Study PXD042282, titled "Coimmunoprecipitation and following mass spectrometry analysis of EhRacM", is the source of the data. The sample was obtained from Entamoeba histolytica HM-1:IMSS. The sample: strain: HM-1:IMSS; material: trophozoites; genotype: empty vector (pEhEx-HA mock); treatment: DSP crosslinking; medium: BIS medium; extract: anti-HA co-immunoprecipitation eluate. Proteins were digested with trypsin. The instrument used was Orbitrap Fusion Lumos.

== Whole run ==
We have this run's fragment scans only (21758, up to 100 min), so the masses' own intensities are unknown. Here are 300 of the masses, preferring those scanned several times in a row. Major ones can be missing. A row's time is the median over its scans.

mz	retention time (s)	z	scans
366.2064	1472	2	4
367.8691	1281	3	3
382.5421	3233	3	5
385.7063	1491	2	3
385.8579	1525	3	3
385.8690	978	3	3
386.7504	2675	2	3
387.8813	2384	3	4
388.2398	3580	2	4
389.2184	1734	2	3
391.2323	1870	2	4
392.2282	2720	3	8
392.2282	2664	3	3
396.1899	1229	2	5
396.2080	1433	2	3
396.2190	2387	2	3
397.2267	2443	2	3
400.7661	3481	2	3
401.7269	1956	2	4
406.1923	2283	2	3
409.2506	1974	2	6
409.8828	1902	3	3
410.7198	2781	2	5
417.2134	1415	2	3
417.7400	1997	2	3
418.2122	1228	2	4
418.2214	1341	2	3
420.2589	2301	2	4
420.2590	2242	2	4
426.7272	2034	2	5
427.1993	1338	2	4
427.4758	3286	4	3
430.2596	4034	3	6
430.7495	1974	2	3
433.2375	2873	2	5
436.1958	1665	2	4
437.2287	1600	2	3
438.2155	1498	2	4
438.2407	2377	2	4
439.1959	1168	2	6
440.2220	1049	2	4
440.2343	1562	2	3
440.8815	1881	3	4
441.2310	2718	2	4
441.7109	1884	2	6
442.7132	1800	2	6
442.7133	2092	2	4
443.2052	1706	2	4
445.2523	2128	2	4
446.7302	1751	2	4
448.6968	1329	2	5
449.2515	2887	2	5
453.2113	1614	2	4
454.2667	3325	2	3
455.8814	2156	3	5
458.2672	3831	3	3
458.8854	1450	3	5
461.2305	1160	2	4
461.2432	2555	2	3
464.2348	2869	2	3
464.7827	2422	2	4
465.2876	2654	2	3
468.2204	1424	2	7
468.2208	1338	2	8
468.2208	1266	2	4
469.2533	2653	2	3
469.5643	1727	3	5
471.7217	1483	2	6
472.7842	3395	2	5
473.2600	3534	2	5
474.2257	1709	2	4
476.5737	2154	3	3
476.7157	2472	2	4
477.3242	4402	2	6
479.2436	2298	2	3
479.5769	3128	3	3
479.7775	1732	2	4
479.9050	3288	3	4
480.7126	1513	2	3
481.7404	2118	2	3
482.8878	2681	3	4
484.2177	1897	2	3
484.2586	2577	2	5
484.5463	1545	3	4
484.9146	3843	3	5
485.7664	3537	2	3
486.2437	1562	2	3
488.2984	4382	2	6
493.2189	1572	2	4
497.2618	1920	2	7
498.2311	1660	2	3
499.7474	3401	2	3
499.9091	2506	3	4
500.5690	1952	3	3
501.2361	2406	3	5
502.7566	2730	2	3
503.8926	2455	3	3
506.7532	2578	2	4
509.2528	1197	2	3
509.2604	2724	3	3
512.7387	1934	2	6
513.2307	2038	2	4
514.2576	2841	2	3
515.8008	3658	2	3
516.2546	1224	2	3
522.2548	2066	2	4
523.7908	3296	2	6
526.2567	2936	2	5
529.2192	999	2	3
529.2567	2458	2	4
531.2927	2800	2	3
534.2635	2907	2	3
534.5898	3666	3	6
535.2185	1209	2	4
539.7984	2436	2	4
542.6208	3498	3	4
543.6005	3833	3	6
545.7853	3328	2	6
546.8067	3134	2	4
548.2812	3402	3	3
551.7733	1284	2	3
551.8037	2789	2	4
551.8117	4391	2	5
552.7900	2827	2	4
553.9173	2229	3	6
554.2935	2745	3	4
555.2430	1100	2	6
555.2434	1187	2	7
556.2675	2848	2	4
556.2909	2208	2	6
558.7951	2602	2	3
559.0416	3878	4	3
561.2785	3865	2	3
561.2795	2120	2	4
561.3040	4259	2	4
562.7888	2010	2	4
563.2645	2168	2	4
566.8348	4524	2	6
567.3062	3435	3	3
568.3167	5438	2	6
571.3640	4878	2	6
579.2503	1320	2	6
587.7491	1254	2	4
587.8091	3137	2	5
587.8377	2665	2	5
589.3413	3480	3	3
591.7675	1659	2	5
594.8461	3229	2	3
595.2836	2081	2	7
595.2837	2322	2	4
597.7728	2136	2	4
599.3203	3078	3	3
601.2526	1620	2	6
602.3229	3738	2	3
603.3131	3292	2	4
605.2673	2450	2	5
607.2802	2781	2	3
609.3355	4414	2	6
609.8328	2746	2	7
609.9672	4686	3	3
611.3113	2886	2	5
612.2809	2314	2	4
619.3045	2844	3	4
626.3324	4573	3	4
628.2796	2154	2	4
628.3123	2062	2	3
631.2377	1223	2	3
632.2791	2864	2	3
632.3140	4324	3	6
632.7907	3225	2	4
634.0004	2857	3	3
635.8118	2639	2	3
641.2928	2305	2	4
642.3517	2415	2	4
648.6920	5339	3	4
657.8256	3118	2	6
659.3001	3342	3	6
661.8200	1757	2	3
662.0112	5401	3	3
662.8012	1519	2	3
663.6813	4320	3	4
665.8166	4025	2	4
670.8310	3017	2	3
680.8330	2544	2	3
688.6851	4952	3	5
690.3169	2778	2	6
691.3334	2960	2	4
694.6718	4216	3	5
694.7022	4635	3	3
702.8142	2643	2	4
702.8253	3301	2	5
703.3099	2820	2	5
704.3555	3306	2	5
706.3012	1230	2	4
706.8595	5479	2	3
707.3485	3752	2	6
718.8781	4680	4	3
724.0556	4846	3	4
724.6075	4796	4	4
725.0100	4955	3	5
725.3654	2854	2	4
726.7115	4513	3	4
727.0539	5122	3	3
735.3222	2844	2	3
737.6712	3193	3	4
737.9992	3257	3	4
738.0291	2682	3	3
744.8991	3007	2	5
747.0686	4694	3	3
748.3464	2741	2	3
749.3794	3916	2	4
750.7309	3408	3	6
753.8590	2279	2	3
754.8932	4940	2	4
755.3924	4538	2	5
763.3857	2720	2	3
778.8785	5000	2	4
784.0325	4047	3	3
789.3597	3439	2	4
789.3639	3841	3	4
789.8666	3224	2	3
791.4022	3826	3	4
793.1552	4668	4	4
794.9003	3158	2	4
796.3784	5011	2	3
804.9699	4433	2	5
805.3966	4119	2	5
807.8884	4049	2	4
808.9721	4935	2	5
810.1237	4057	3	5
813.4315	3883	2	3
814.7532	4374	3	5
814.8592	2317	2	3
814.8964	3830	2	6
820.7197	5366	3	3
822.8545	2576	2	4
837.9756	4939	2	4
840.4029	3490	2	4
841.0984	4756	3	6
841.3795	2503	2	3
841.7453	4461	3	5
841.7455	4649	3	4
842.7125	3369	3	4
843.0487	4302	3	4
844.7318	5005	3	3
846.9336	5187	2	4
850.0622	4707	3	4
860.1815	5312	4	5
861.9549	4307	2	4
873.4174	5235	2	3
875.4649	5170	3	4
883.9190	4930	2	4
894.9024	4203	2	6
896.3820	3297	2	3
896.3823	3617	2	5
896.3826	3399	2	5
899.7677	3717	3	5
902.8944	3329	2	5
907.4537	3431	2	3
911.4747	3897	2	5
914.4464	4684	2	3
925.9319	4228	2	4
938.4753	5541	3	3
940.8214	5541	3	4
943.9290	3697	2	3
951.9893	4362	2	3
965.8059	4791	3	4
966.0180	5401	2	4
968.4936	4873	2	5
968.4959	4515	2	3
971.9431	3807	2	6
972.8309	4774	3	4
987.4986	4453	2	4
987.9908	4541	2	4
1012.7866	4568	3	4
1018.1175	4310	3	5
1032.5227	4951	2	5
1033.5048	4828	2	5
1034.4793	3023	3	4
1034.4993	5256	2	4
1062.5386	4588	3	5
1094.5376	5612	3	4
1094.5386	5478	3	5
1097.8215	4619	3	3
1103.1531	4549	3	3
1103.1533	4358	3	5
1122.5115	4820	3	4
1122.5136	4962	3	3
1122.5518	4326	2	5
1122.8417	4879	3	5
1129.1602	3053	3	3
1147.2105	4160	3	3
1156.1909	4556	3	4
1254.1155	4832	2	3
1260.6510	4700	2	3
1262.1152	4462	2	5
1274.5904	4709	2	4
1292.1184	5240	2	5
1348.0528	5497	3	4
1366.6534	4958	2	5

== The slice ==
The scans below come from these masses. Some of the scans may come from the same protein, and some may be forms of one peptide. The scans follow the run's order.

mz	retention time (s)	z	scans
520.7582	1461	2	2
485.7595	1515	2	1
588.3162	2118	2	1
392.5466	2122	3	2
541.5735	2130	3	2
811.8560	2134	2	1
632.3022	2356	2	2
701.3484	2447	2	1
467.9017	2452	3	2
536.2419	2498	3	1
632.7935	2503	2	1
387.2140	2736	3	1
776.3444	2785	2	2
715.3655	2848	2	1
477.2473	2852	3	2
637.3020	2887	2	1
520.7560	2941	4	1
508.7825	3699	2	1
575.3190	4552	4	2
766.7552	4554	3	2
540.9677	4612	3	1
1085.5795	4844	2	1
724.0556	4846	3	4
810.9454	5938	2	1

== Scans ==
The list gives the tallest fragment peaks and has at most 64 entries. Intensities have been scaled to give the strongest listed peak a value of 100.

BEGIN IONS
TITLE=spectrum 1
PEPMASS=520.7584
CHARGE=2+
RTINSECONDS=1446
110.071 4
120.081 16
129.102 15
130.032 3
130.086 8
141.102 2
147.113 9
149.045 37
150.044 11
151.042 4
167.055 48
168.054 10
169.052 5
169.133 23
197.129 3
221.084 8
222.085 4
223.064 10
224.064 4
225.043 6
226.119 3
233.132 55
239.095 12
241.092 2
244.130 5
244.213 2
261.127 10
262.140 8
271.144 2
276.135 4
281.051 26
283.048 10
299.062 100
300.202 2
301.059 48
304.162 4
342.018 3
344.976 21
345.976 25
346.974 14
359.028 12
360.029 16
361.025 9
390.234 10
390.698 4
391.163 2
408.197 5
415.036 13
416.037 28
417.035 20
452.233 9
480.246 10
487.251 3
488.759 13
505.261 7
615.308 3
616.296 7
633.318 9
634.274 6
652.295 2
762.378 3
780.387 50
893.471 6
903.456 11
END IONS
Candidates, best first:
  M(ox)IFQDKDK (99%)
From: 60S ribosomal protein L5, putative (EHI_006860, C4LU56)
Peak identities:
- 120.081: immonium F
- 129.102: y1-H2O
- 130.086: y1-NH3
- 147.113: y1
- 197.129: b2-CH4SO
- 233.132: a2
- 244.130: y2-H2O
- 261.127: b2
- 262.140: y2
- 390.234: y3
- 390.698: y6(2+)
- 391.163: int. FQD
- 408.197: b3
- 487.251: y4-H2O
- 488.759: precursor-CH4SO(2+)
- 505.261: y4
- 615.308: y5-H2O
- 616.296: y5-NH3
- 633.318: y5
- 762.378: y6-H2O
- 780.387: y6
- 893.471: y7

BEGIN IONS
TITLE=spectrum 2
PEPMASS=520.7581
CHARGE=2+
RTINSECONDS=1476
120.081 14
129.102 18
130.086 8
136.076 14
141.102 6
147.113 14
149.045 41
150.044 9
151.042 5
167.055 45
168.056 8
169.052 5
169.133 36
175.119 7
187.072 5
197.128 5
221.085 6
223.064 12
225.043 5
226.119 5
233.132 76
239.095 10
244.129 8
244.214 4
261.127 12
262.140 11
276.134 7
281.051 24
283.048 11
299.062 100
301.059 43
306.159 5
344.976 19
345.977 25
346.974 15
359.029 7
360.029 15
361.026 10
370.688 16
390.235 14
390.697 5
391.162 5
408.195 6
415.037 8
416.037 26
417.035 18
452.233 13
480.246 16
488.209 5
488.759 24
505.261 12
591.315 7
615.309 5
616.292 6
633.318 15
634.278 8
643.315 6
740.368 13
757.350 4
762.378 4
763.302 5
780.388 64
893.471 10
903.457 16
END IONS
Same precursor as scan 1. The peaks in common include that scan's y1, y2, y3, y4, y5, y6, y6(2+) and y7.
Candidates, best first:
  M(ox)IFQDKDK (99%)
From: 60S ribosomal protein L5, putative (EHI_006860, C4LU56)
Peak identities:
- 120.081: immonium F
- 129.102: y1-H2O
- 130.086: y1-NH3
- 147.113: y1
- 197.128: b2-CH4SO
- 233.132: a2
- 244.129: y2-H2O
- 261.127: b2
- 262.140: y2
- 390.235: y3
- 390.697: y6(2+)
- 391.162: int. FQD
- 408.195: b3
- 488.759: precursor-CH4SO(2+)
- 505.261: y4
- 615.309: y5-H2O
- 616.292: y5-NH3
- 633.318: y5
- 762.378: y6-H2O
- 780.388: y6
- 893.471: y7

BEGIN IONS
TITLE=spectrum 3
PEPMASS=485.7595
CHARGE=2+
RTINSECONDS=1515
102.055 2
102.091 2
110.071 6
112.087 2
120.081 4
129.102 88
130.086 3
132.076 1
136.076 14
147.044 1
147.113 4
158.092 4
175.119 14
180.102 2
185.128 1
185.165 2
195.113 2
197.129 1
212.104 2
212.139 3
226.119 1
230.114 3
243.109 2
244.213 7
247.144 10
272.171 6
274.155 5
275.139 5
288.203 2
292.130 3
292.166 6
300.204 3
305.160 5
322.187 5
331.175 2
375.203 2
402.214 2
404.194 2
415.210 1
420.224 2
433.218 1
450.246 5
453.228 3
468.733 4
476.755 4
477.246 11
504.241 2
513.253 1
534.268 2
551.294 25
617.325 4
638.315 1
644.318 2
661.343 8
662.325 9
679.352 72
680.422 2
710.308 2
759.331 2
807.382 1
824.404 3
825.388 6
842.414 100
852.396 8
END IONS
Candidates, best first:
  KYQTQFR (99%)
From: 60S ribosomal protein L5, putative (EHI_006860, C4LU56)
Peak identities:
- 112.087: immonium R-NH3
- 120.081: immonium F
- 136.076: immonium Y
- 158.092: y1-NH3
- 175.119: y1
- 212.104: int. QT-H2O
- 230.114: int. QT
- 274.155: b2-H2O
- 275.139: b2-NH3
- 292.130: int. YQ
- 292.166: b2
- 305.160: y2-NH3
- 322.187: y2
- 331.175: y5-H2O(2+)
- 402.214: b3-H2O
- 420.224: b3
- 433.218: y3-NH3
- 450.246: y3
- 476.755: precursor-H2O(2+)
- 477.246: precursor-NH3(2+)
- 504.241: b4-NH3
- 534.268: y4-NH3
- 551.294: y4
- 661.343: y5-H2O
- 662.325: y5-NH3
- 679.352: y5
- 824.404: y6-H2O
- 825.388: y6-NH3
- 842.414: y6

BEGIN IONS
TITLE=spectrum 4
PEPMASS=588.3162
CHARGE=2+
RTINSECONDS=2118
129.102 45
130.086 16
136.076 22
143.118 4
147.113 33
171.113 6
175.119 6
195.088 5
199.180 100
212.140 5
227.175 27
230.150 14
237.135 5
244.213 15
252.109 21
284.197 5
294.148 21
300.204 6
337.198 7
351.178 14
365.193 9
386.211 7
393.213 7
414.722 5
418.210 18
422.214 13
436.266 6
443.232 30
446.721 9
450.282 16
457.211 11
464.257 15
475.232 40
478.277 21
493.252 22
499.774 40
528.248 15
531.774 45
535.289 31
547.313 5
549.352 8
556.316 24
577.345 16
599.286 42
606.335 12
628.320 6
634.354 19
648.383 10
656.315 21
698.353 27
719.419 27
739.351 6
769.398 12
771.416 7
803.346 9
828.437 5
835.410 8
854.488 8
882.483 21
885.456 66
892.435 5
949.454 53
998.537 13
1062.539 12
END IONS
Candidates, best first:
  ILGGHVAAYM(ox)K (99%)
From: 60S ribosomal protein L5, putative (EHI_006860, C4LU56)
Peak identities:
- 129.102: y1-H2O
- 130.086: y1-NH3
- 136.076: immonium Y
- 143.118: int. LG-CO
- 147.113: y1
- 171.113: int. LG
- 195.088: int. GH
- 199.180: a2
- 227.175: b2
- 230.150: y2-CH4SO
- 237.135: int. HV
- 252.109: int. GGH
- 284.197: b3
- 294.148: y2
- 351.178: int. GGHV
- 365.193: int. LGGH
- 386.211: y7-CH4SO(2+)
- 393.213: y3-CH4SO
- 414.722: y8-CH4SO(2+)
- 418.210: y7(2+)
- 443.232: y9-CH4SO(2+)
- 446.721: y8(2+)
- 450.282: a5
- 457.211: y3
- 475.232: y9(2+)
- 478.277: b5
- 499.774: y10-CH4SO(2+)
- 528.248: y4
- 531.774: y10(2+)
- 535.289: y5-CH4SO
- 549.352: a6
- 556.316: precursor-CH4SO(2+)
- 577.345: b6
- 599.286: y5
- 634.354: y6-CH4SO
- 648.383: b7
- 698.353: y6
- 719.419: b8
- 771.416: y7-CH4SO
- 828.437: y8-CH4SO
- 835.410: y7
- 854.488: a9
- 882.483: b9
- 885.456: y9-CH4SO
- 892.435: y8
- 949.454: y9
- 998.537: y10-CH4SO
- 1062.539: y10

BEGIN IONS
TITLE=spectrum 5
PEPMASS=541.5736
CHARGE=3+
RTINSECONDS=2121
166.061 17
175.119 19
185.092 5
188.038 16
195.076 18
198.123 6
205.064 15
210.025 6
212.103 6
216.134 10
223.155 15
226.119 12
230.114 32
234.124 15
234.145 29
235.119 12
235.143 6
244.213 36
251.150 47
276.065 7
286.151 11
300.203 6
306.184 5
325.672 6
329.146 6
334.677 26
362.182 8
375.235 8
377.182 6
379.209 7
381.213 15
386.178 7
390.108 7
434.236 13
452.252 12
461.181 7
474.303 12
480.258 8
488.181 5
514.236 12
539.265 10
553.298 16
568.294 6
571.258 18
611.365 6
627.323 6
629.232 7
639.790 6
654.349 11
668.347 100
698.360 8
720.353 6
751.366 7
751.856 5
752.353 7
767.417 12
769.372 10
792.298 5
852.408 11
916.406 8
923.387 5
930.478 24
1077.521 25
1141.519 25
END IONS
Candidates, best first:
  GM(ox)C(cam)DGGVYVPHSATR (99%)
From: 60S ribosomal protein L5, putative (EHI_006860, C4LU56)
Peak identities:
- 175.119: y1
- 205.064: b2
- 286.151: y5(2+)
- 325.672: y6-H2O(2+)
- 329.146: int. DGGV
- 334.677: y6(2+)
- 377.182: int. GGVY
- 390.108: int. C(cam)DGG
- 434.236: y4
- 629.232: b7-CH4SO
- 668.347: y6
- 767.417: y7
- 792.298: b8-CH4SO
- 930.478: y8
Another precursor seems to contribute: TQLHPQM(ox)DTTAFSK/3 at m/z 540.93, with b2 230.114, y2 234.145, y3 381.213, y4 452.252, b4 480.258, y5 553.298, y6 654.349, y7 769.372, b7 852.408, y8 916.406, y10 1141.519

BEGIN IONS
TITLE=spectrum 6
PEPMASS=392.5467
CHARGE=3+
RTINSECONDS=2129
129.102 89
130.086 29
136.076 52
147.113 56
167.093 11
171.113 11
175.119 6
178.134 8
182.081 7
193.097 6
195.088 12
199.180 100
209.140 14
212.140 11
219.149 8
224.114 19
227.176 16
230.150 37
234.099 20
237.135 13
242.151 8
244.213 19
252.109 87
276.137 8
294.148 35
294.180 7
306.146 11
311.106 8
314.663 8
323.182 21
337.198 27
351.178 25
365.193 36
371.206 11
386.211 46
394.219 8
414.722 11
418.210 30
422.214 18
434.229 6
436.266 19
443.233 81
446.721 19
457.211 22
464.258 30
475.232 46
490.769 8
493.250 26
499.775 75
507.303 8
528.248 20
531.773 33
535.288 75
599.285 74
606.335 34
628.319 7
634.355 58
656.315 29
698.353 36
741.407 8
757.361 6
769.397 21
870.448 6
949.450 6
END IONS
The same neutral mass as scan 4, in a different charge state and at about the same time. The peaks in common include scan 4's y4, y5, y6, y7(2+), y8(2+), y9, y9(2+) and y10(2+).
Candidates, best first:
  ILGGHVAAYM(ox)K (99%)
From: 60S ribosomal protein L5, putative (EHI_006860, C4LU56)
Peak identities:
- 129.102: y1-H2O
- 130.086: y1-NH3
- 136.076: immonium Y
- 147.113: y1
- 199.180: a2
- 227.176: b2
- 230.150: y2-CH4SO
- 242.151: int. VAA
- 252.109: int. GGH
- 276.137: y2-H2O
- 294.148: y2
- 306.146: int. AAY
- 351.178: int. GGHV
- 365.193: int. LGGH
- 386.211: y7-CH4SO(2+)
- 414.722: y8-CH4SO(2+)
- 418.210: y7(2+)
- 443.233: y9-CH4SO(2+)
- 446.721: y8(2+)
- 457.211: y3
- 475.232: y9(2+)
- 499.775: y10-CH4SO(2+)
- 528.248: y4
- 531.773: y10(2+)
- 535.288: y5-CH4SO
- 599.285: y5
- 634.355: y6-CH4SO
- 698.353: y6
- 949.450: y9

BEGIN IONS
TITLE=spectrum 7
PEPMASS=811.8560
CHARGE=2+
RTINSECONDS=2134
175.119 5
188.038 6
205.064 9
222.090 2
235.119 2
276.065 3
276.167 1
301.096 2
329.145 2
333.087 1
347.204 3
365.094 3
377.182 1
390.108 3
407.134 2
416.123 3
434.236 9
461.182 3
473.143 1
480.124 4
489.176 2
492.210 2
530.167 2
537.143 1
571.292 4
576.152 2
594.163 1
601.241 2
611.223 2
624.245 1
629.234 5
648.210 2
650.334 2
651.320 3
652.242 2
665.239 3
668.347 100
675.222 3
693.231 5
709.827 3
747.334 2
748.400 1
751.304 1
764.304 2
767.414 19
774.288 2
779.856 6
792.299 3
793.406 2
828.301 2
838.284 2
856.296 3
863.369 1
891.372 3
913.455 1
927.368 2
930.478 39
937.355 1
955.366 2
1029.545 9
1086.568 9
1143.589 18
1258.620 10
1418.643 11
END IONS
The same neutral mass as scan 5, in a different charge state and at about the same time. Shared peaks include scan 5's b2, y1, y4, y6, y7 and y8.
Candidates, best first:
  GM(ox)C(cam)DGGVYVPHSATR (99%)
From: 60S ribosomal protein L5, putative (EHI_006860, C4LU56)
Peak identities:
- 175.119: y1
- 205.064: b2
- 235.119: int. PH
- 276.065: int. C(cam)D
- 276.167: y2
- 301.096: b3-CH4SO
- 329.145: int. DGGV
- 333.087: int. C(cam)DG
- 347.204: y3
- 365.094: b3
- 377.182: int. GGVY
- 390.108: int. C(cam)DGG
- 416.123: b4-CH4SO
- 434.236: y4
- 473.143: b5-CH4SO
- 480.124: b4
- 530.167: b6-CH4SO
- 537.143: b5
- 571.292: y5
- 576.152: b6-H2O
- 594.163: b6
- 629.234: b7-CH4SO
- 650.334: y6-H2O
- 651.320: y6-NH3
- 665.239: a7
- 668.347: y6
- 675.222: b7-H2O
- 693.231: b7
- 709.827: y13(2+)
- 767.414: y7
- 779.856: precursor-CH4SO(2+)
- 792.299: b8-CH4SO
- 828.301: a8
- 838.284: b8-H2O
- 856.296: b8
- 891.372: b9-CH4SO
- 913.455: y8-NH3
- 927.368: a9
- 930.478: y8
- 937.355: b9-H2O
- 955.366: b9
- 1029.545: y9
- 1086.568: y10
- 1143.589: y11
- 1258.620: y12
- 1418.643: y13

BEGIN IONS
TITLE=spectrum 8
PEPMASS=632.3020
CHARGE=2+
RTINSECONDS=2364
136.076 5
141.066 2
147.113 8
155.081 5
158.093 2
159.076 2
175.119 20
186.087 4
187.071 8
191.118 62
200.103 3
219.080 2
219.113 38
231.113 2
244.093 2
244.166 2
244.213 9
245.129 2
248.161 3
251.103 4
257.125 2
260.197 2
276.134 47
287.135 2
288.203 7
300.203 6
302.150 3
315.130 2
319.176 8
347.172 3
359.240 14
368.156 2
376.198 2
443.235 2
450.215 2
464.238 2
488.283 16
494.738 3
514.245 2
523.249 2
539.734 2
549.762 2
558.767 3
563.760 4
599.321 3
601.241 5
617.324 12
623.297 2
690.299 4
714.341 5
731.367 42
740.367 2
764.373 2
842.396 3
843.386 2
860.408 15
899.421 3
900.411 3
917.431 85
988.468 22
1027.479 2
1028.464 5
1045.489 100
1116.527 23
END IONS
Candidates, best first:
  FAGAGENEEALR (99%)
From: 60S ribosomal protein L5, putative (EHI_006860, C4LU56)
Peak identities:
- 158.093: y1-NH3
- 159.076: int. GE-CO
- 175.119: y1
- 186.087: int. GAG
- 187.071: int. GE
- 191.118: a2
- 200.103: int. AGA
- 219.113: b2
- 244.093: int. EN
- 257.125: int. AGAG
- 276.134: b3
- 288.203: y2
- 315.130: int. GAGE
- 319.176: a4
- 347.172: b4
- 359.240: y3
- 450.215: y8-H2O(2+)
- 488.283: y4
- 494.738: y9(2+)
- 514.245: y10-H2O(2+)
- 523.249: y10(2+)
- 549.762: y11-H2O(2+)
- 558.767: y11(2+)
- 599.321: y5-H2O
- 617.324: y5
- 623.297: precursor-H2O(2+)
- 714.341: y6-NH3
- 731.367: y6
- 842.396: y7-H2O
- 843.386: y7-NH3
- 860.408: y7
- 899.421: y8-H2O
- 900.411: y8-NH3
- 917.431: y8
- 988.468: y9
- 1027.479: y10-H2O
- 1028.464: y10-NH3
- 1045.489: y10
- 1116.527: y11

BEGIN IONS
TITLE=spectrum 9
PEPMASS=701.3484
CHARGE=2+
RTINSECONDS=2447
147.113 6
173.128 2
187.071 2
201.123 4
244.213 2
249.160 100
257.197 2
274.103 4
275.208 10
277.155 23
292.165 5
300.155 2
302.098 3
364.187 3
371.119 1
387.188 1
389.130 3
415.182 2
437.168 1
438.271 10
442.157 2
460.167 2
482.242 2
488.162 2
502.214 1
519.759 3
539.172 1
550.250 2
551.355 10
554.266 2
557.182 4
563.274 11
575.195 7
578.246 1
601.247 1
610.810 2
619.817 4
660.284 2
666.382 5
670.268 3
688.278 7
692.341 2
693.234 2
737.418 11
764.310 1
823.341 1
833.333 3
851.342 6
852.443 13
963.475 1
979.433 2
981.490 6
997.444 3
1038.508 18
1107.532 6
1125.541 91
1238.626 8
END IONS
Candidates, best first:
  YLSGEDADLYKK (99%)
From: 60S ribosomal protein L5, putative (EHI_006860, C4LU56)
Peak identities:
- 147.113: y1
- 173.128: int. LS-CO
- 187.071: int. GE
- 201.123: int. LS
- 249.160: a2
- 257.197: y2-H2O
- 274.103: int. SGE
- 275.208: y2
- 277.155: b2
- 292.165: int. YK
- 300.155: int. ADL
- 302.098: int. GED
- 364.187: b3
- 387.188: int. LSGE
- 389.130: int. SGED
- 415.182: int. DADL
- 438.271: y3
- 482.242: y8-H2O(2+)
- 519.759: y9(2+)
- 550.250: b5
- 551.355: y4
- 554.266: y10-H2O(2+)
- 563.274: y10(2+)
- 610.810: y11-H2O(2+)
- 619.817: y11(2+)
- 666.382: y5
- 692.341: precursor-H2O(2+)
- 737.418: y6
- 823.341: a8
- 833.333: b8-H2O
- 851.342: b8
- 852.443: y7
- 963.475: y8-H2O
- 981.490: y8
- 1038.508: y9
- 1107.532: y10-H2O
- 1125.541: y10
- 1238.626: y11

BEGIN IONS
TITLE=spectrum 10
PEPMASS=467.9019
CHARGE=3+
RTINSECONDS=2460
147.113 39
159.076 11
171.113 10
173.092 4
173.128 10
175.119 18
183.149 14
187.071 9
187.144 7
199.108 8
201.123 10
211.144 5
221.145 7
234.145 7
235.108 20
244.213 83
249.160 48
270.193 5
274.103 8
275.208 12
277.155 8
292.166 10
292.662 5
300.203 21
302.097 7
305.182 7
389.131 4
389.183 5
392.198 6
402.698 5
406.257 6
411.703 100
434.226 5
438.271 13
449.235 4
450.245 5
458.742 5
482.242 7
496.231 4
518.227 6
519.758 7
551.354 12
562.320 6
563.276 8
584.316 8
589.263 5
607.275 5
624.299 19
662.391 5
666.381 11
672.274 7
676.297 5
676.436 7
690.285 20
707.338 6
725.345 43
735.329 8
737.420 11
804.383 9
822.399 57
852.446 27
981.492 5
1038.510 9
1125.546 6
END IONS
The same neutral mass as scan 9, in a different charge state and at about the same time. Recurring here: scan 9's y5, y6, y7, y8, y9, y9(2+), y10 and y10(2+).
Candidates, best first:
  YLSGEDADLYKK (99%)
From: 60S ribosomal protein L5, putative (EHI_006860, C4LU56)
Peak identities:
- 147.113: y1
- 249.160: a2
- 274.103: int. SGE
- 275.208: y2
- 277.155: b2
- 302.097: int. GED
- 389.131: int. SGED
- 438.271: y3
- 482.242: y8-H2O(2+)
- 519.758: y9(2+)
- 551.354: y4
- 563.276: y10(2+)
- 666.381: y5
- 737.420: y6
- 852.446: y7
- 981.492: y8
- 1038.510: y9
- 1125.546: y10

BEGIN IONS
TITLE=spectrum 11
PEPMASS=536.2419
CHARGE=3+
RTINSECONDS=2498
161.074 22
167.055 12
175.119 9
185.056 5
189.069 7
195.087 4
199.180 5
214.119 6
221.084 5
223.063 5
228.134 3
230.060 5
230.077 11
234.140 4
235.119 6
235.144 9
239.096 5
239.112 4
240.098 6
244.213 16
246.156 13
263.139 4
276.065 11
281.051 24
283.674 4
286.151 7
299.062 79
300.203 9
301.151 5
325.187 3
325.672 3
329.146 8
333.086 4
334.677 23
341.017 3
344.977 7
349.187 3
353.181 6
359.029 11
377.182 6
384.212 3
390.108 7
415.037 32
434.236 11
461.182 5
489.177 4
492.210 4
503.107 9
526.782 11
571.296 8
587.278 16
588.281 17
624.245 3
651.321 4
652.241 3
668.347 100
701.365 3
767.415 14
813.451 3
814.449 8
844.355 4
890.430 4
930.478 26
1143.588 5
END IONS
Relative to scan 7, this peptide measures about 15.99 Da lighter. Shared peaks include that scan's y1, y4, y5, y6, y7, y8 and y11. Moved by the same mass: that scan's b2 to 189.069.
Candidates, best first:
  GMC(cam)DGGVYVPHSATR (99%)
From: 60S ribosomal protein L5, putative (EHI_006860, C4LU56)
Peak identities:
- 161.074: a2
- 175.119: y1
- 189.069: b2
- 214.119: int. GGV
- 230.077: int. DGG
- 286.151: y5(2+)
- 325.672: y6-H2O(2+)
- 329.146: int. DGGV
- 333.086: int. C(cam)DG
- 334.677: y6(2+)
- 377.182: int. GGVY
- 384.212: y7(2+)
- 390.108: int. C(cam)DGG
- 434.236: y4
- 571.296: y5
- 651.321: y6-NH3
- 668.347: y6
- 767.415: y7
- 930.478: y8
- 1143.588: y11

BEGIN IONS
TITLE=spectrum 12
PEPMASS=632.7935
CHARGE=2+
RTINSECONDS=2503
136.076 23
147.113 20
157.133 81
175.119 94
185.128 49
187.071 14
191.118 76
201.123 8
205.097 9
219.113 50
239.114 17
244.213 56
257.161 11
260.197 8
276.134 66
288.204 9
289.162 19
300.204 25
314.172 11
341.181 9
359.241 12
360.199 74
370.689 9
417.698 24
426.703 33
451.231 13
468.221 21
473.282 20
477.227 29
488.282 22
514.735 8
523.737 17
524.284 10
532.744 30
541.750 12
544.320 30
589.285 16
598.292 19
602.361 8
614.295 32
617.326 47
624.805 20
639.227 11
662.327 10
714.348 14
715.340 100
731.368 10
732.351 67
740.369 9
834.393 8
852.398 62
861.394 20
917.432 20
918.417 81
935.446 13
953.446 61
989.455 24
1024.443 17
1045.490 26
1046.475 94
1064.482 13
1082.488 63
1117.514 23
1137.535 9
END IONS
Relative to scan 8, the neutral mass is about 0.98 Da heavier. Recurring here: scan 8's b2, b3, y1, y2, y3, y4 and y5. Moved by the same mass: that scan's y6 to 732.351, y7 to 861.394, y8 to 918.417, y9 to 989.455, y10 to 1046.475.
Candidates, best first:
  FAGAGEN(deam)EEALR (99%)
From: 60S ribosomal protein L5, putative (EHI_006860, C4LU56)
Peak identities:
- 175.119: y1
- 191.118: a2
- 219.113: b2
- 276.134: b3
- 288.204: y2
- 314.172: int. EAL
- 359.241: y3
- 488.282: y4
- 514.735: y10-H2O(2+)
- 523.737: y10(2+)
- 617.326: y5
- 714.348: y6-H2O
- 732.351: y6
- 861.394: y7
- 918.417: y8
- 989.455: y9
- 1046.475: y10
- 1117.514: y11

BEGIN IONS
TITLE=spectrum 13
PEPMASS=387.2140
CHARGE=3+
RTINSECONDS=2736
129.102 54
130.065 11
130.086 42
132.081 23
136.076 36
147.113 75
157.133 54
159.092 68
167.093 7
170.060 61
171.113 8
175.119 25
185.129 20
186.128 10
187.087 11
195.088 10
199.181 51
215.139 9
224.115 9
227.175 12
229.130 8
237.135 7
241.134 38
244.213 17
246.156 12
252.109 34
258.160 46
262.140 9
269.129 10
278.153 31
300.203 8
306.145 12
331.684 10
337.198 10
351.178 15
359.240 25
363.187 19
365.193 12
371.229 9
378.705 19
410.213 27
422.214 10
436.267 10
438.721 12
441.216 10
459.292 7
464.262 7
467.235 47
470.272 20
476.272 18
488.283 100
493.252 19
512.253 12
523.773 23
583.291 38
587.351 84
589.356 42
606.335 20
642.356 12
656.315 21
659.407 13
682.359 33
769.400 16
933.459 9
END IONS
Against scan 4, the neutral mass is about 16.00 Da lighter. Recurring here: scan 4's b2 and y1. Moved by the same mass: that scan's y2 to 278.153, y3 to 441.216, y4 to 512.253, y5 to 583.291, y6 to 682.359.
Candidates, best first:
  ILGGHVAAYMK (99%)
From: 60S ribosomal protein L5, putative (EHI_006860, C4LU56)
Peak identities:
- 129.102: y1-H2O
- 130.086: y1-NH3
- 136.076: immonium Y
- 147.113: y1
- 199.181: a2
- 227.175: b2
- 252.109: int. GGH
- 278.153: y2
- 306.145: int. AAY
- 351.178: int. GGHV
- 365.193: int. LGGH
- 410.213: y7(2+)
- 438.721: y8(2+)
- 441.216: y3
- 467.235: y9(2+)
- 512.253: y4
- 523.773: y10(2+)
- 583.291: y5
- 682.359: y6
- 933.459: y9

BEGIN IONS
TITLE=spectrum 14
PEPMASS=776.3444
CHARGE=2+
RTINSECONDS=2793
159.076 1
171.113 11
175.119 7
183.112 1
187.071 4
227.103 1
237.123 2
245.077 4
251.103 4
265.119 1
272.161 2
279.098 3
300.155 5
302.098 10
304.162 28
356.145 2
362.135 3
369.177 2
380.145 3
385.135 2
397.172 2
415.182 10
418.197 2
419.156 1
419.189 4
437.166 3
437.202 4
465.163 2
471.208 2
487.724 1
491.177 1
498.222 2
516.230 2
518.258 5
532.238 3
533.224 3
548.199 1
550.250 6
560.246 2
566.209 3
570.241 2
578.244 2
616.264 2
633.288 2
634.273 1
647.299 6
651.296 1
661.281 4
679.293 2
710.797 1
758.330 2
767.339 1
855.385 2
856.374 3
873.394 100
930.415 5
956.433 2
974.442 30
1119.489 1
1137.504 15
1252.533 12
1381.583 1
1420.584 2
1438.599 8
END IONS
Candidates, best first:
  LGEDYTPEEVDER (99%)
From: 60S ribosomal protein L5, putative (EHI_006860, C4LU56)
Peak identities:
- 159.076: int. GE-CO
- 171.113: b2
- 175.119: y1
- 187.071: int. GE
- 227.103: int. PE
- 237.123: int. YT-CO
- 245.077: int. ED
- 251.103: int. DY-CO
- 265.119: int. YT
- 272.161: a3
- 279.098: int. DY
- 300.155: b3
- 302.098: int. GED
- 304.162: y2
- 356.145: int. PEE
- 362.135: int. DYT-H2O
- 380.145: int. DYT
- 397.172: b4-H2O
- 415.182: b4
- 419.189: y3
- 437.202: y7(2+)
- 465.163: int. GEDY
- 487.724: y8(2+)
- 518.258: y4
- 550.250: a5
- 570.241: int. PEEVD
- 578.244: b5
- 647.299: y5
- 651.296: a6
- 661.281: b6-H2O
- 679.293: b6
- 710.797: y12-H2O(2+)
- 758.330: b7-H2O
- 767.339: precursor-H2O(2+)
- 855.385: y7-H2O
- 856.374: y7-NH3
- 873.394: y7
- 956.433: y8-H2O
- 974.442: y8
- 1119.489: y9-H2O
- 1137.504: y9
- 1252.533: y10
- 1381.583: y11
- 1420.584: y12-H2O
- 1438.599: y12

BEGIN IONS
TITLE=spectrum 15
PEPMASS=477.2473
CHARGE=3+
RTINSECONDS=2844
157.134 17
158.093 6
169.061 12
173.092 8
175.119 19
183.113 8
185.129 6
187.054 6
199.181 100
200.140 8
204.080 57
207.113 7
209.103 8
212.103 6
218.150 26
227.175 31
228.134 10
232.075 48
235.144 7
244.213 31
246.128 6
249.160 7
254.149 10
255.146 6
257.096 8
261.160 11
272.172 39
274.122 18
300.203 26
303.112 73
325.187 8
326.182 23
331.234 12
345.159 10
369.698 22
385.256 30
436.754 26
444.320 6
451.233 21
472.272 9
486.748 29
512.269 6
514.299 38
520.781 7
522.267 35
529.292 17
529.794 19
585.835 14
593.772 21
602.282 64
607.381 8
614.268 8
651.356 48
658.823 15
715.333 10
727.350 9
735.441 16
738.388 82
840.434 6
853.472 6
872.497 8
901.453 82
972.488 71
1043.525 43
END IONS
Candidates, best first:
  ILC(cam)AAYSHELPR (99%)
From: 60S ribosomal protein L5, putative (EHI_006860, C4LU56)
Peak identities:
- 158.093: y1-NH3
- 175.119: y1
- 199.181: a2
- 204.080: int. C(cam)A-CO
- 227.175: b2
- 232.075: int. C(cam)A
- 246.128: int. LC(cam)-CO
- 255.146: y2-NH3
- 272.172: y2
- 274.122: int. LC(cam)
- 303.112: int. C(cam)AA
- 326.182: y5(2+)
- 345.159: int. LC(cam)A
- 369.698: y6(2+)
- 385.256: y3
- 451.233: y7(2+)
- 486.748: y8(2+)
- 514.299: y4
- 522.267: y9(2+)
- 593.772: y10-NH3(2+)
- 602.282: y10(2+)
- 651.356: y5
- 658.823: y11(2+)
- 738.388: y6
- 901.453: y7
- 972.488: y8
- 1043.525: y9
Another precursor seems to contribute: EGALNAHQYILAK/3 at m/z 476.59, with y2 218.150, y3 331.234, y4 444.320, y5 607.381, y6 735.441, y7 872.497

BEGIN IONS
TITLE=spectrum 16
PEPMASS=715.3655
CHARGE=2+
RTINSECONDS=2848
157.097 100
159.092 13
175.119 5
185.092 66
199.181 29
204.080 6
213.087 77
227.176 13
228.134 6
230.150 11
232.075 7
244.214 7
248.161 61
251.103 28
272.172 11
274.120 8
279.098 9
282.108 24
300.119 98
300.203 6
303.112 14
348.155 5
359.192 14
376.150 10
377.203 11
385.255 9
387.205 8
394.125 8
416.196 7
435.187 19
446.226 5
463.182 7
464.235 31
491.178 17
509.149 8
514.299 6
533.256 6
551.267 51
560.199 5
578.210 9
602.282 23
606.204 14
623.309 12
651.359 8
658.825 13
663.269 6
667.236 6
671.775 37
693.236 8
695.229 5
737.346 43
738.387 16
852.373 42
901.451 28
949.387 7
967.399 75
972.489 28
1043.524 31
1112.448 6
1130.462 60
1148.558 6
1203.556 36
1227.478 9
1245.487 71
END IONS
Same neutral mass as scan 15, at another charge and at about the same time. Recurring here: that scan's y4, y5, y6, y7, y8, y9, y10(2+) and y11(2+).
Candidates, best first:
  ILC(cam)AAYSHELPR (99%)
From: 60S ribosomal protein L5, putative (EHI_006860, C4LU56)
Peak identities:
- 175.119: y1
- 199.181: a2
- 227.176: b2
- 272.172: y2
- 385.255: y3
- 387.205: b3
- 514.299: y4
- 602.282: y10(2+)
- 651.359: y5
- 658.825: y11(2+)
- 738.387: y6
- 901.451: y7
- 972.489: y8
- 1043.524: y9
- 1203.556: y10
Another precursor seems to contribute: SPDYDDWSSETK/2 at m/z 715.29, with b2 185.092, y2 248.161, b3 300.119, y3 377.203, b4 463.182, y4 464.235, y5 551.267, b5 578.210, b6 693.236, y6 737.346, y7 852.373, y8 967.399, y9 1130.462, y10 1245.487

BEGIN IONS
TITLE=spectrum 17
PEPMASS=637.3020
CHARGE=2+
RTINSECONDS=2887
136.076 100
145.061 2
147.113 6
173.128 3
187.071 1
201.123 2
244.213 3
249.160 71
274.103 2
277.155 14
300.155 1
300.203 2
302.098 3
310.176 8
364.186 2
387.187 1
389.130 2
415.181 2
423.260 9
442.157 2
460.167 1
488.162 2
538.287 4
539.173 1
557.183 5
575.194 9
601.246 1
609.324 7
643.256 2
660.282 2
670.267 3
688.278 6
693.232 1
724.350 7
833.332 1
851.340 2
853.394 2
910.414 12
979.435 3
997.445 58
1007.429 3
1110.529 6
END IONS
Compared with scan 9, this peptide measures about 128.09 Da lighter. Recurring here: that scan's b2, b3, b8 and y1. Moved by the same mass: that scan's y3 to 310.176 (y2 here), y4 to 423.260 (y3 here), y5 to 538.287 (y4 here), y6 to 609.324 (y5 here), y7 to 724.350 (y6 here).
Candidates, best first:
  YLSGEDADLYK (99%)
From: 60S ribosomal protein L5, putative (EHI_006860, C4LU56)
Peak identities:
- 136.076: immonium Y
- 145.061: int. SG
- 147.113: y1
- 173.128: int. LS-CO
- 187.071: int. GE
- 201.123: int. LS
- 249.160: a2
- 274.103: int. SGE
- 277.155: b2
- 300.155: int. ADL
- 302.098: int. GED
- 310.176: y2
- 364.186: b3
- 387.187: int. LSGE
- 389.130: int. SGED
- 415.181: int. DADL
- 423.260: y3
- 538.287: y4
- 609.324: y5
- 724.350: y6
- 833.332: b8-H2O
- 851.340: b8
- 853.394: y7
- 910.414: y8
- 979.435: y9-H2O
- 997.445: y9
- 1110.529: y10

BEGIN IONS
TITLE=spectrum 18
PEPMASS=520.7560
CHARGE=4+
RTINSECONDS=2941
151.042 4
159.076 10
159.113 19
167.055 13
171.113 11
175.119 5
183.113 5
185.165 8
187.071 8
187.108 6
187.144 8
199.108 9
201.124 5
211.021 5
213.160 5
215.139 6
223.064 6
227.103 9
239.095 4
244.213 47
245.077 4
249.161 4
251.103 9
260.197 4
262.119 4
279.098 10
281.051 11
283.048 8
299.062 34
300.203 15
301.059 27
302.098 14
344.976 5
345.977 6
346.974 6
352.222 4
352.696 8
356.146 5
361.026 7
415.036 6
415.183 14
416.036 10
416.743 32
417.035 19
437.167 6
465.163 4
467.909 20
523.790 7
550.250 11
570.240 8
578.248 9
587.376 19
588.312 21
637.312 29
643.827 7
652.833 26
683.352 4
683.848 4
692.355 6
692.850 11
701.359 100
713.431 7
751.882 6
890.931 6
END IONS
Compared with scan 14, the neutral mass is about 528.32 Da heavier. Recurring here: that scan's b2, b4 and b5. Shifted by that mass, divided by the ion's charge: scan 14's y7(2+) to 701.359 (y11(2+) here), y8(2+) to 751.882 (y12(2+) here).
Candidates, best first:
  LGEDYTPEEVDERRPFK (99%)
From: 60S ribosomal protein L5, putative (EHI_006860, C4LU56)
Peak identities:
- 159.076: int. GE-CO
- 171.113: b2
- 187.071: int. GE
- 199.108: int. TP
- 227.103: int. PE
- 245.077: int. ED
- 251.103: int. DY-CO
- 279.098: int. DY
- 302.098: int. GED
- 352.222: y5(2+)
- 356.146: int. PEE
- 415.183: b4
- 416.743: y6(2+)
- 465.163: int. GEDY
- 467.909: y11(3+)
- 523.790: y8(2+)
- 550.250: a5
- 570.240: int. PEEVD
- 578.248: b5
- 588.312: y9(2+)
- 643.827: y10-H2O(2+)
- 652.833: y10(2+)
- 692.355: y11-H2O(2+)
- 692.850: y11-NH3(2+)
- 701.359: y11(2+)
- 751.882: y12(2+)
- 890.931: y14(2+)

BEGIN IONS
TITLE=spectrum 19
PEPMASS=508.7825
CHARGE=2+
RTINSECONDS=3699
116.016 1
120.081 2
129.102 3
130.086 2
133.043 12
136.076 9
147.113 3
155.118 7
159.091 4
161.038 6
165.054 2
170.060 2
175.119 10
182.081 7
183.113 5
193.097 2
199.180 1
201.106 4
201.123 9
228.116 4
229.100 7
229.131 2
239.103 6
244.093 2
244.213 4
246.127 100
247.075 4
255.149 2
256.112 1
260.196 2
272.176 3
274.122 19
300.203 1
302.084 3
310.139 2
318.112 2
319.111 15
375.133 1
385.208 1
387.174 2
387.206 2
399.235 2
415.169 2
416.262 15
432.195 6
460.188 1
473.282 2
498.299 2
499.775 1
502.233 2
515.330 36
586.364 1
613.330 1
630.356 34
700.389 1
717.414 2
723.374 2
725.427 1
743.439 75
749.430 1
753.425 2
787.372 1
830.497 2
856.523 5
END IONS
Candidates, best first:
  C(cam)ILDVGLAR (99%)
From: 60S ribosomal protein L5, putative (EHI_006860, C4LU56)
Peak identities:
- 133.043: a1
- 175.119: y1
- 229.131: y2-NH3
- 246.127: a2
- 256.112: b2-H2O
- 274.122: b2
- 385.208: int. LDVG
- 387.206: b3
- 399.235: y4-NH3
- 416.262: y4
- 498.299: y5-NH3
- 499.775: precursor-H2O(2+)
- 502.233: b4
- 515.330: y5
- 613.330: y6-NH3
- 630.356: y6
- 725.427: y7-H2O
- 743.439: y7
- 856.523: y8

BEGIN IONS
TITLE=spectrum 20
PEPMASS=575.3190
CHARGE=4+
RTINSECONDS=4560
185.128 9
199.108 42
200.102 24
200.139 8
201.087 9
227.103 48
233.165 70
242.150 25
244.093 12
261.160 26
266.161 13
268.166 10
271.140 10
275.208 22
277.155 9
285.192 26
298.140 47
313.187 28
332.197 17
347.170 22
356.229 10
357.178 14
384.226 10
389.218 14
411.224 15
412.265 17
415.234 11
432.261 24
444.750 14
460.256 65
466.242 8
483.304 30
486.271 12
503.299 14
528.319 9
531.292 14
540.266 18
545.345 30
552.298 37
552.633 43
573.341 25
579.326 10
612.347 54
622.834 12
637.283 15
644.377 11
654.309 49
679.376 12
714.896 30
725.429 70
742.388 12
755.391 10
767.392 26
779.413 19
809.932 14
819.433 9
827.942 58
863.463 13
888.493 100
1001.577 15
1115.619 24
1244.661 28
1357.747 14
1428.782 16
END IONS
Candidates, best first:
  FIAAGIAPEALENIYIEAHKK (99%)
From: 60S ribosomal protein L5, putative (EHI_006860, C4LU56)
Peak identities:
- 185.128: int. IA
- 199.108: int. PE-CO
- 200.102: int. AAG
- 201.087: int. EA
- 227.103: int. PE
- 233.165: a2
- 242.150: int. AGI
- 244.093: int. EN
- 261.160: b2
- 266.161: int. HK
- 275.208: y2
- 277.155: int. IY
- 298.140: int. APE
- 313.187: int. IAAG
- 332.197: b3
- 357.178: int. LEN
- 411.224: int. IAPE
- 412.265: y3
- 432.261: a5
- 444.750: y7(2+)
- 460.256: b5
- 466.242: int. EAHK
- 483.304: y4
- 540.266: int. PEALE
- 545.345: a6
- 552.298: y14(3+)
- 552.633: y14(3+) 13C
- 573.341: b6
- 612.347: y5
- 622.834: y10(2+)
- 644.377: b7
- 654.309: int. PEALEN
- 679.376: y11(2+)
- 714.896: y12(2+)
- 725.429: y6
- 779.413: y13(2+)
- 819.433: y14-NH3(2+)
- 827.942: y14(2+)
- 863.463: y15(2+)
- 888.493: y7
- 1001.577: y8
- 1115.619: y9
- 1244.661: y10
- 1357.747: y11
- 1428.782: y12

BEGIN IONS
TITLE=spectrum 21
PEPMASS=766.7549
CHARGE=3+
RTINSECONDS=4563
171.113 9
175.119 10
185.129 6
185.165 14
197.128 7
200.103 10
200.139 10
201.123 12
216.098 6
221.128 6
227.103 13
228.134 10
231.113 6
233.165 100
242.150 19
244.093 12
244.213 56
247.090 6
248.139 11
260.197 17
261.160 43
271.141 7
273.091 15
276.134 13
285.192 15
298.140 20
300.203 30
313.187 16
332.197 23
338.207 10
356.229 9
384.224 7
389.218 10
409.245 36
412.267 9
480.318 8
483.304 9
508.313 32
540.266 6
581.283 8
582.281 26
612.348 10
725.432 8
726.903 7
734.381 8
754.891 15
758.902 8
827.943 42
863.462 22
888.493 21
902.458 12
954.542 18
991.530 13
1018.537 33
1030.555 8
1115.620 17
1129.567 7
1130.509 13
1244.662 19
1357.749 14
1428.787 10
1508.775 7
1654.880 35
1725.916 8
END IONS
The same neutral mass as scan 20, in a different charge state and at about the same time. Recurring here: scan 20's y6, y7, y9, y10, y11, y12, y14(2+) and y15(2+).
Candidates, best first:
  FIAAGIAPEALENIYIEAHKK (99%)
From: 60S ribosomal protein L5, putative (EHI_006860, C4LU56)
Peak identities:
- 200.103: int. AAG
- 233.165: a2
- 242.150: int. AGI
- 261.160: b2
- 298.140: int. APE
- 313.187: int. IAAG
- 332.197: b3
- 412.267: y3
- 483.304: y4
- 540.266: int. PEALE
- 612.348: y5
- 725.432: y6
- 827.943: y14(2+)
- 863.462: y15(2+)
- 888.493: y7
- 1115.620: y9
- 1244.662: y10
- 1357.749: y11
- 1428.787: y12
- 1654.880: y14
- 1725.916: y15

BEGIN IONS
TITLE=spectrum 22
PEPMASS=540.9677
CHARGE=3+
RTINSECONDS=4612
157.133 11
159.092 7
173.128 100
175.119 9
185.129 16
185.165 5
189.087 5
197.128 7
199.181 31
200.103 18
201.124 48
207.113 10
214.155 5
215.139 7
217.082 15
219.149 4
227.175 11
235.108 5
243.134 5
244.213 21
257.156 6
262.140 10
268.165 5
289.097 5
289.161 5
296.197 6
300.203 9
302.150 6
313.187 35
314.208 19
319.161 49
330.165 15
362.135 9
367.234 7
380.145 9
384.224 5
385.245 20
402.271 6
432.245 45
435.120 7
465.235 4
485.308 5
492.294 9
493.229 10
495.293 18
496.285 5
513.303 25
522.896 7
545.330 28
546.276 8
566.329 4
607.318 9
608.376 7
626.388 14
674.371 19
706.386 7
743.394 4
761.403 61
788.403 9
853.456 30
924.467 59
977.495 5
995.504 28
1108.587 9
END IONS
Candidates, best first:
  TVIAQIAYSEIIGDK (99%)
From: 60S ribosomal protein L5, putative (EHI_006860, C4LU56)
Peak identities:
- 157.133: int. IA-CO
- 173.128: a2
- 185.129: int. IA
- 189.087: int. SE-CO
- 199.181: int. II-CO
- 200.103: int. AQ
- 201.124: b2
- 207.113: int. AY-CO
- 215.139: int. EI-CO
- 217.082: int. SE
- 227.175: int. II
- 235.108: int. AY
- 243.134: int. EI
- 262.140: y2
- 296.197: b3-H2O
- 313.187: int. IAQ
- 314.208: b3
- 319.161: y3
- 330.165: int. SEI
- 362.135: int. YSE-H2O
- 367.234: b4-H2O
- 380.145: int. YSE
- 384.224: int. AQIA
- 385.245: b4
- 432.245: y4
- 485.308: a5
- 493.229: int. YSEI
- 495.293: b5-H2O
- 513.303: b5
- 545.330: y5
- 608.376: b6-H2O
- 626.388: b6
- 674.371: y6
- 743.394: y7-H2O
- 761.403: y7
- 924.467: y8
- 977.495: y9-H2O
- 995.504: y9
- 1108.587: y10

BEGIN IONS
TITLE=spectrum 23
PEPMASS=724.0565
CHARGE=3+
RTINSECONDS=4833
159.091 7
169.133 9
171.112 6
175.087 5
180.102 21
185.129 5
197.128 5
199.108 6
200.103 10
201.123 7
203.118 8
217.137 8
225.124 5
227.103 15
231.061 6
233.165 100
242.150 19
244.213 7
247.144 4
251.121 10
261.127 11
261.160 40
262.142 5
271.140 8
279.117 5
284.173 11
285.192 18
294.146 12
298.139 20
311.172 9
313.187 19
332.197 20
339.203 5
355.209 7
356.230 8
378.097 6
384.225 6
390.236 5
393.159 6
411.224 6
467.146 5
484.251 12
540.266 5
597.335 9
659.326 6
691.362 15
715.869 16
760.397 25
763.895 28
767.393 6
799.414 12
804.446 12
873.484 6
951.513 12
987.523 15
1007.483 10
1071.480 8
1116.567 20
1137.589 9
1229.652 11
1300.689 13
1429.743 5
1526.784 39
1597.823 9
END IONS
Relative to scan 21, the neutral mass is about 128.10 Da lighter. Recurring here: scan 21's b2 and b3. Moved by the same mass: that scan's y3 to 284.173 (y2 here), y4 to 355.209 (y3 here), y5 to 484.251 (y4 here), y6 to 597.335 (y5 here), y7 to 760.397 (y6 here).
Candidates, best first:
  FIAAGIAPEALENIYIEAHK (99%)
From: 60S ribosomal protein L5, putative (EHI_006860, C4LU56)
Peak identities:
- 171.112: int. GI
- 185.129: int. IA
- 199.108: int. PE-CO
- 200.103: int. AAG
- 227.103: int. PE
- 233.165: a2
- 242.150: int. AGI
- 261.160: b2
- 284.173: y2
- 298.139: int. APE
- 313.187: int. IAAG
- 332.197: b3
- 339.203: int. GIAP
- 355.209: y3
- 390.236: int. IYI
- 411.224: int. IAPE
- 484.251: y4
- 540.266: int. PEALE
- 597.335: y5
- 760.397: y6
- 763.895: y13(2+)
- 799.414: y14(2+)
- 873.484: y7
- 987.523: y8
- 1116.567: y9
- 1229.652: y10
- 1300.689: y11
- 1429.743: y12
- 1526.784: y13
- 1597.823: y14

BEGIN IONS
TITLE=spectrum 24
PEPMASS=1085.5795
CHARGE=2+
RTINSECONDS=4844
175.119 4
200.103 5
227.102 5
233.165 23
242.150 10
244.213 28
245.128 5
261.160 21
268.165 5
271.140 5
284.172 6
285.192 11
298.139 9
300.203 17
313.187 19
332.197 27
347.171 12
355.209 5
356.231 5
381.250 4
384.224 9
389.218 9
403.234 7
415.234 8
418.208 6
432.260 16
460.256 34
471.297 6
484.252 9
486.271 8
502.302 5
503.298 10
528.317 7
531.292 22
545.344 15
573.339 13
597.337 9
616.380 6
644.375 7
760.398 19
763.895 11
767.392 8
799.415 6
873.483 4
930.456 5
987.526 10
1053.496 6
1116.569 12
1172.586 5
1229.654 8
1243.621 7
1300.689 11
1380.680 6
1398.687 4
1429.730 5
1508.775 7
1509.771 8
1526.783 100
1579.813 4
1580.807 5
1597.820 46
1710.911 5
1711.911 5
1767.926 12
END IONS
The same neutral mass as scan 23, in a different charge state and at about the same time. Shared peaks include scan 23's y9, y10, y11, y12, y13, y13(2+), y14 and y14(2+).
Candidates, best first:
  FIAAGIAPEALENIYIEAHK (99%)
From: 60S ribosomal protein L5, putative (EHI_006860, C4LU56)
Peak identities:
- 200.103: int. AAG
- 227.102: int. PE
- 233.165: a2
- 242.150: int. AGI
- 261.160: b2
- 284.172: y2
- 298.139: int. APE
- 313.187: int. IAAG
- 332.197: b3
- 355.209: y3
- 403.234: b4
- 432.260: a5
- 460.256: b5
- 484.252: y4
- 545.344: a6
- 573.339: b6
- 597.337: y5
- 616.380: a7
- 644.375: b7
- 760.398: y6
- 763.895: y13(2+)
- 799.415: y14(2+)
- 873.483: y7
- 987.526: y8
- 1116.569: y9
- 1229.654: y10
- 1300.689: y11
- 1429.730: y12
- 1508.775: y13-H2O
- 1509.771: y13-NH3
- 1526.783: y13
- 1579.813: y14-H2O
- 1580.807: y14-NH3
- 1597.820: y14
- 1710.911: y15
- 1711.911: y15 13C
- 1767.926: y16

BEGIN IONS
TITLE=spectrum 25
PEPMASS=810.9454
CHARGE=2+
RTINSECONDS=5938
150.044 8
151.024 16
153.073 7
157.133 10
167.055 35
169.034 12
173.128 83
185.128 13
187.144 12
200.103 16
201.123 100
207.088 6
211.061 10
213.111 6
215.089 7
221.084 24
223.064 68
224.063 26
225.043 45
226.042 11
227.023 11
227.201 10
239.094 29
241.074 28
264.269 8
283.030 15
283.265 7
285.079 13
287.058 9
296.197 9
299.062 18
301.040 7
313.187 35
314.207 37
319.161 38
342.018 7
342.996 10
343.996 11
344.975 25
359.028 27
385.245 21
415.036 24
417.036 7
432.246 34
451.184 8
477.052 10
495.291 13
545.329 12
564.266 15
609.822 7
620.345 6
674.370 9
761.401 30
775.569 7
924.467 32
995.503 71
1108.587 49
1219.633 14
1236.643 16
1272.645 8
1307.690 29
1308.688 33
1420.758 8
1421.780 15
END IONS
The same neutral mass as scan 22, in a different charge state, but 22 min later. Recurring here: that scan's y3, y4, y5, y6, y7, y8, y9 and y10.
Candidates, best first:
  TVIAQIAYSEIIGDK (99%)
From: 60S ribosomal protein L5, putative (EHI_006860, C4LU56)
Peak identities:
- 157.133: int. IA-CO
- 173.128: a2
- 185.128: int. IA
- 200.103: int. AQ
- 201.123: b2
- 296.197: b3-H2O
- 313.187: int. IAQ
- 314.207: b3
- 319.161: y3
- 385.245: b4
- 432.246: y4
- 451.184: int. AYSE
- 495.291: b5-H2O
- 545.329: y5
- 609.822: y11-H2O(2+)
- 674.370: y6
- 761.401: y7
- 924.467: y8
- 995.503: y9
- 1108.587: y10
- 1236.643: y11
- 1307.690: y12
- 1308.688: y12 13C
- 1420.758: y13

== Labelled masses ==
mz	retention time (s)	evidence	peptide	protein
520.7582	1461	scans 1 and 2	M(ox)IFQDKDK	60S ribosomal protein L5, putative (C4LU56)
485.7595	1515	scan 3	KYQTQFR	60S ribosomal protein L5, putative (C4LU56)
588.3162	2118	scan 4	ILGGHVAAYM(ox)K	60S ribosomal protein L5, putative (C4LU56)
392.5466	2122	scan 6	ILGGHVAAYM(ox)K	60S ribosomal protein L5, putative (C4LU56)
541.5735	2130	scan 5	GM(ox)C(cam)DGGVYVPHSATR	60S ribosomal protein L5, putative (C4LU56)
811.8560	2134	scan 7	GM(ox)C(cam)DGGVYVPHSATR	60S ribosomal protein L5, putative (C4LU56)
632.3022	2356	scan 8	FAGAGENEEALR	60S ribosomal protein L5, putative (C4LU56)
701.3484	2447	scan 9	YLSGEDADLYKK	60S ribosomal protein L5, putative (C4LU56)
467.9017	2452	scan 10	YLSGEDADLYKK	60S ribosomal protein L5, putative (C4LU56)
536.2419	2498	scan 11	GMC(cam)DGGVYVPHSATR	60S ribosomal protein L5, putative (C4LU56)
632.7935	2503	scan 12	FAGAGEN(deam)EEALR	60S ribosomal protein L5, putative (C4LU56)
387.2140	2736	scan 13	ILGGHVAAYMK	60S ribosomal protein L5, putative (C4LU56)
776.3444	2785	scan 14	LGEDYTPEEVDER	60S ribosomal protein L5, putative (C4LU56)
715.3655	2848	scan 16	ILC(cam)AAYSHELPR	60S ribosomal protein L5, putative (C4LU56)
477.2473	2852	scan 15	ILC(cam)AAYSHELPR	60S ribosomal protein L5, putative (C4LU56)
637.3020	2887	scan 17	YLSGEDADLYK	60S ribosomal protein L5, putative (C4LU56)
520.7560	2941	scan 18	LGEDYTPEEVDERRPFK	60S ribosomal protein L5, putative (C4LU56)
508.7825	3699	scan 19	C(cam)ILDVGLAR	60S ribosomal protein L5, putative (C4LU56)
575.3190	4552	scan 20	FIAAGIAPEALENIYIEAHKK	60S ribosomal protein L5, putative (C4LU56)
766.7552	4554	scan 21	FIAAGIAPEALENIYIEAHKK	60S ribosomal protein L5, putative (C4LU56)
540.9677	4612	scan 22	TVIAQIAYSEIIGDK	60S ribosomal protein L5, putative (C4LU56)
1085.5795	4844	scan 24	FIAAGIAPEALENIYIEAHK	60S ribosomal protein L5, putative (C4LU56)
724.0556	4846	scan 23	FIAAGIAPEALENIYIEAHK	60S ribosomal protein L5, putative (C4LU56)
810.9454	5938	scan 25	TVIAQIAYSEIIGDK	60S ribosomal protein L5, putative (C4LU56)

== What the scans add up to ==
- Scans 1, 2, 3, 4, 5, 6, 7, 8, 9, 10, 11, 12, 13, 14, 15, 16, 17, 18, 19, 20, 21, 22, 23, 24 and 25: 14 peptides of 60S ribosomal protein L5, putative (EHI_006860, C4LU56). These scans cover residues 15-21, 36-43, 59-85, 128-153, 166-192, 195-217 and 222-242 of its 286 residues.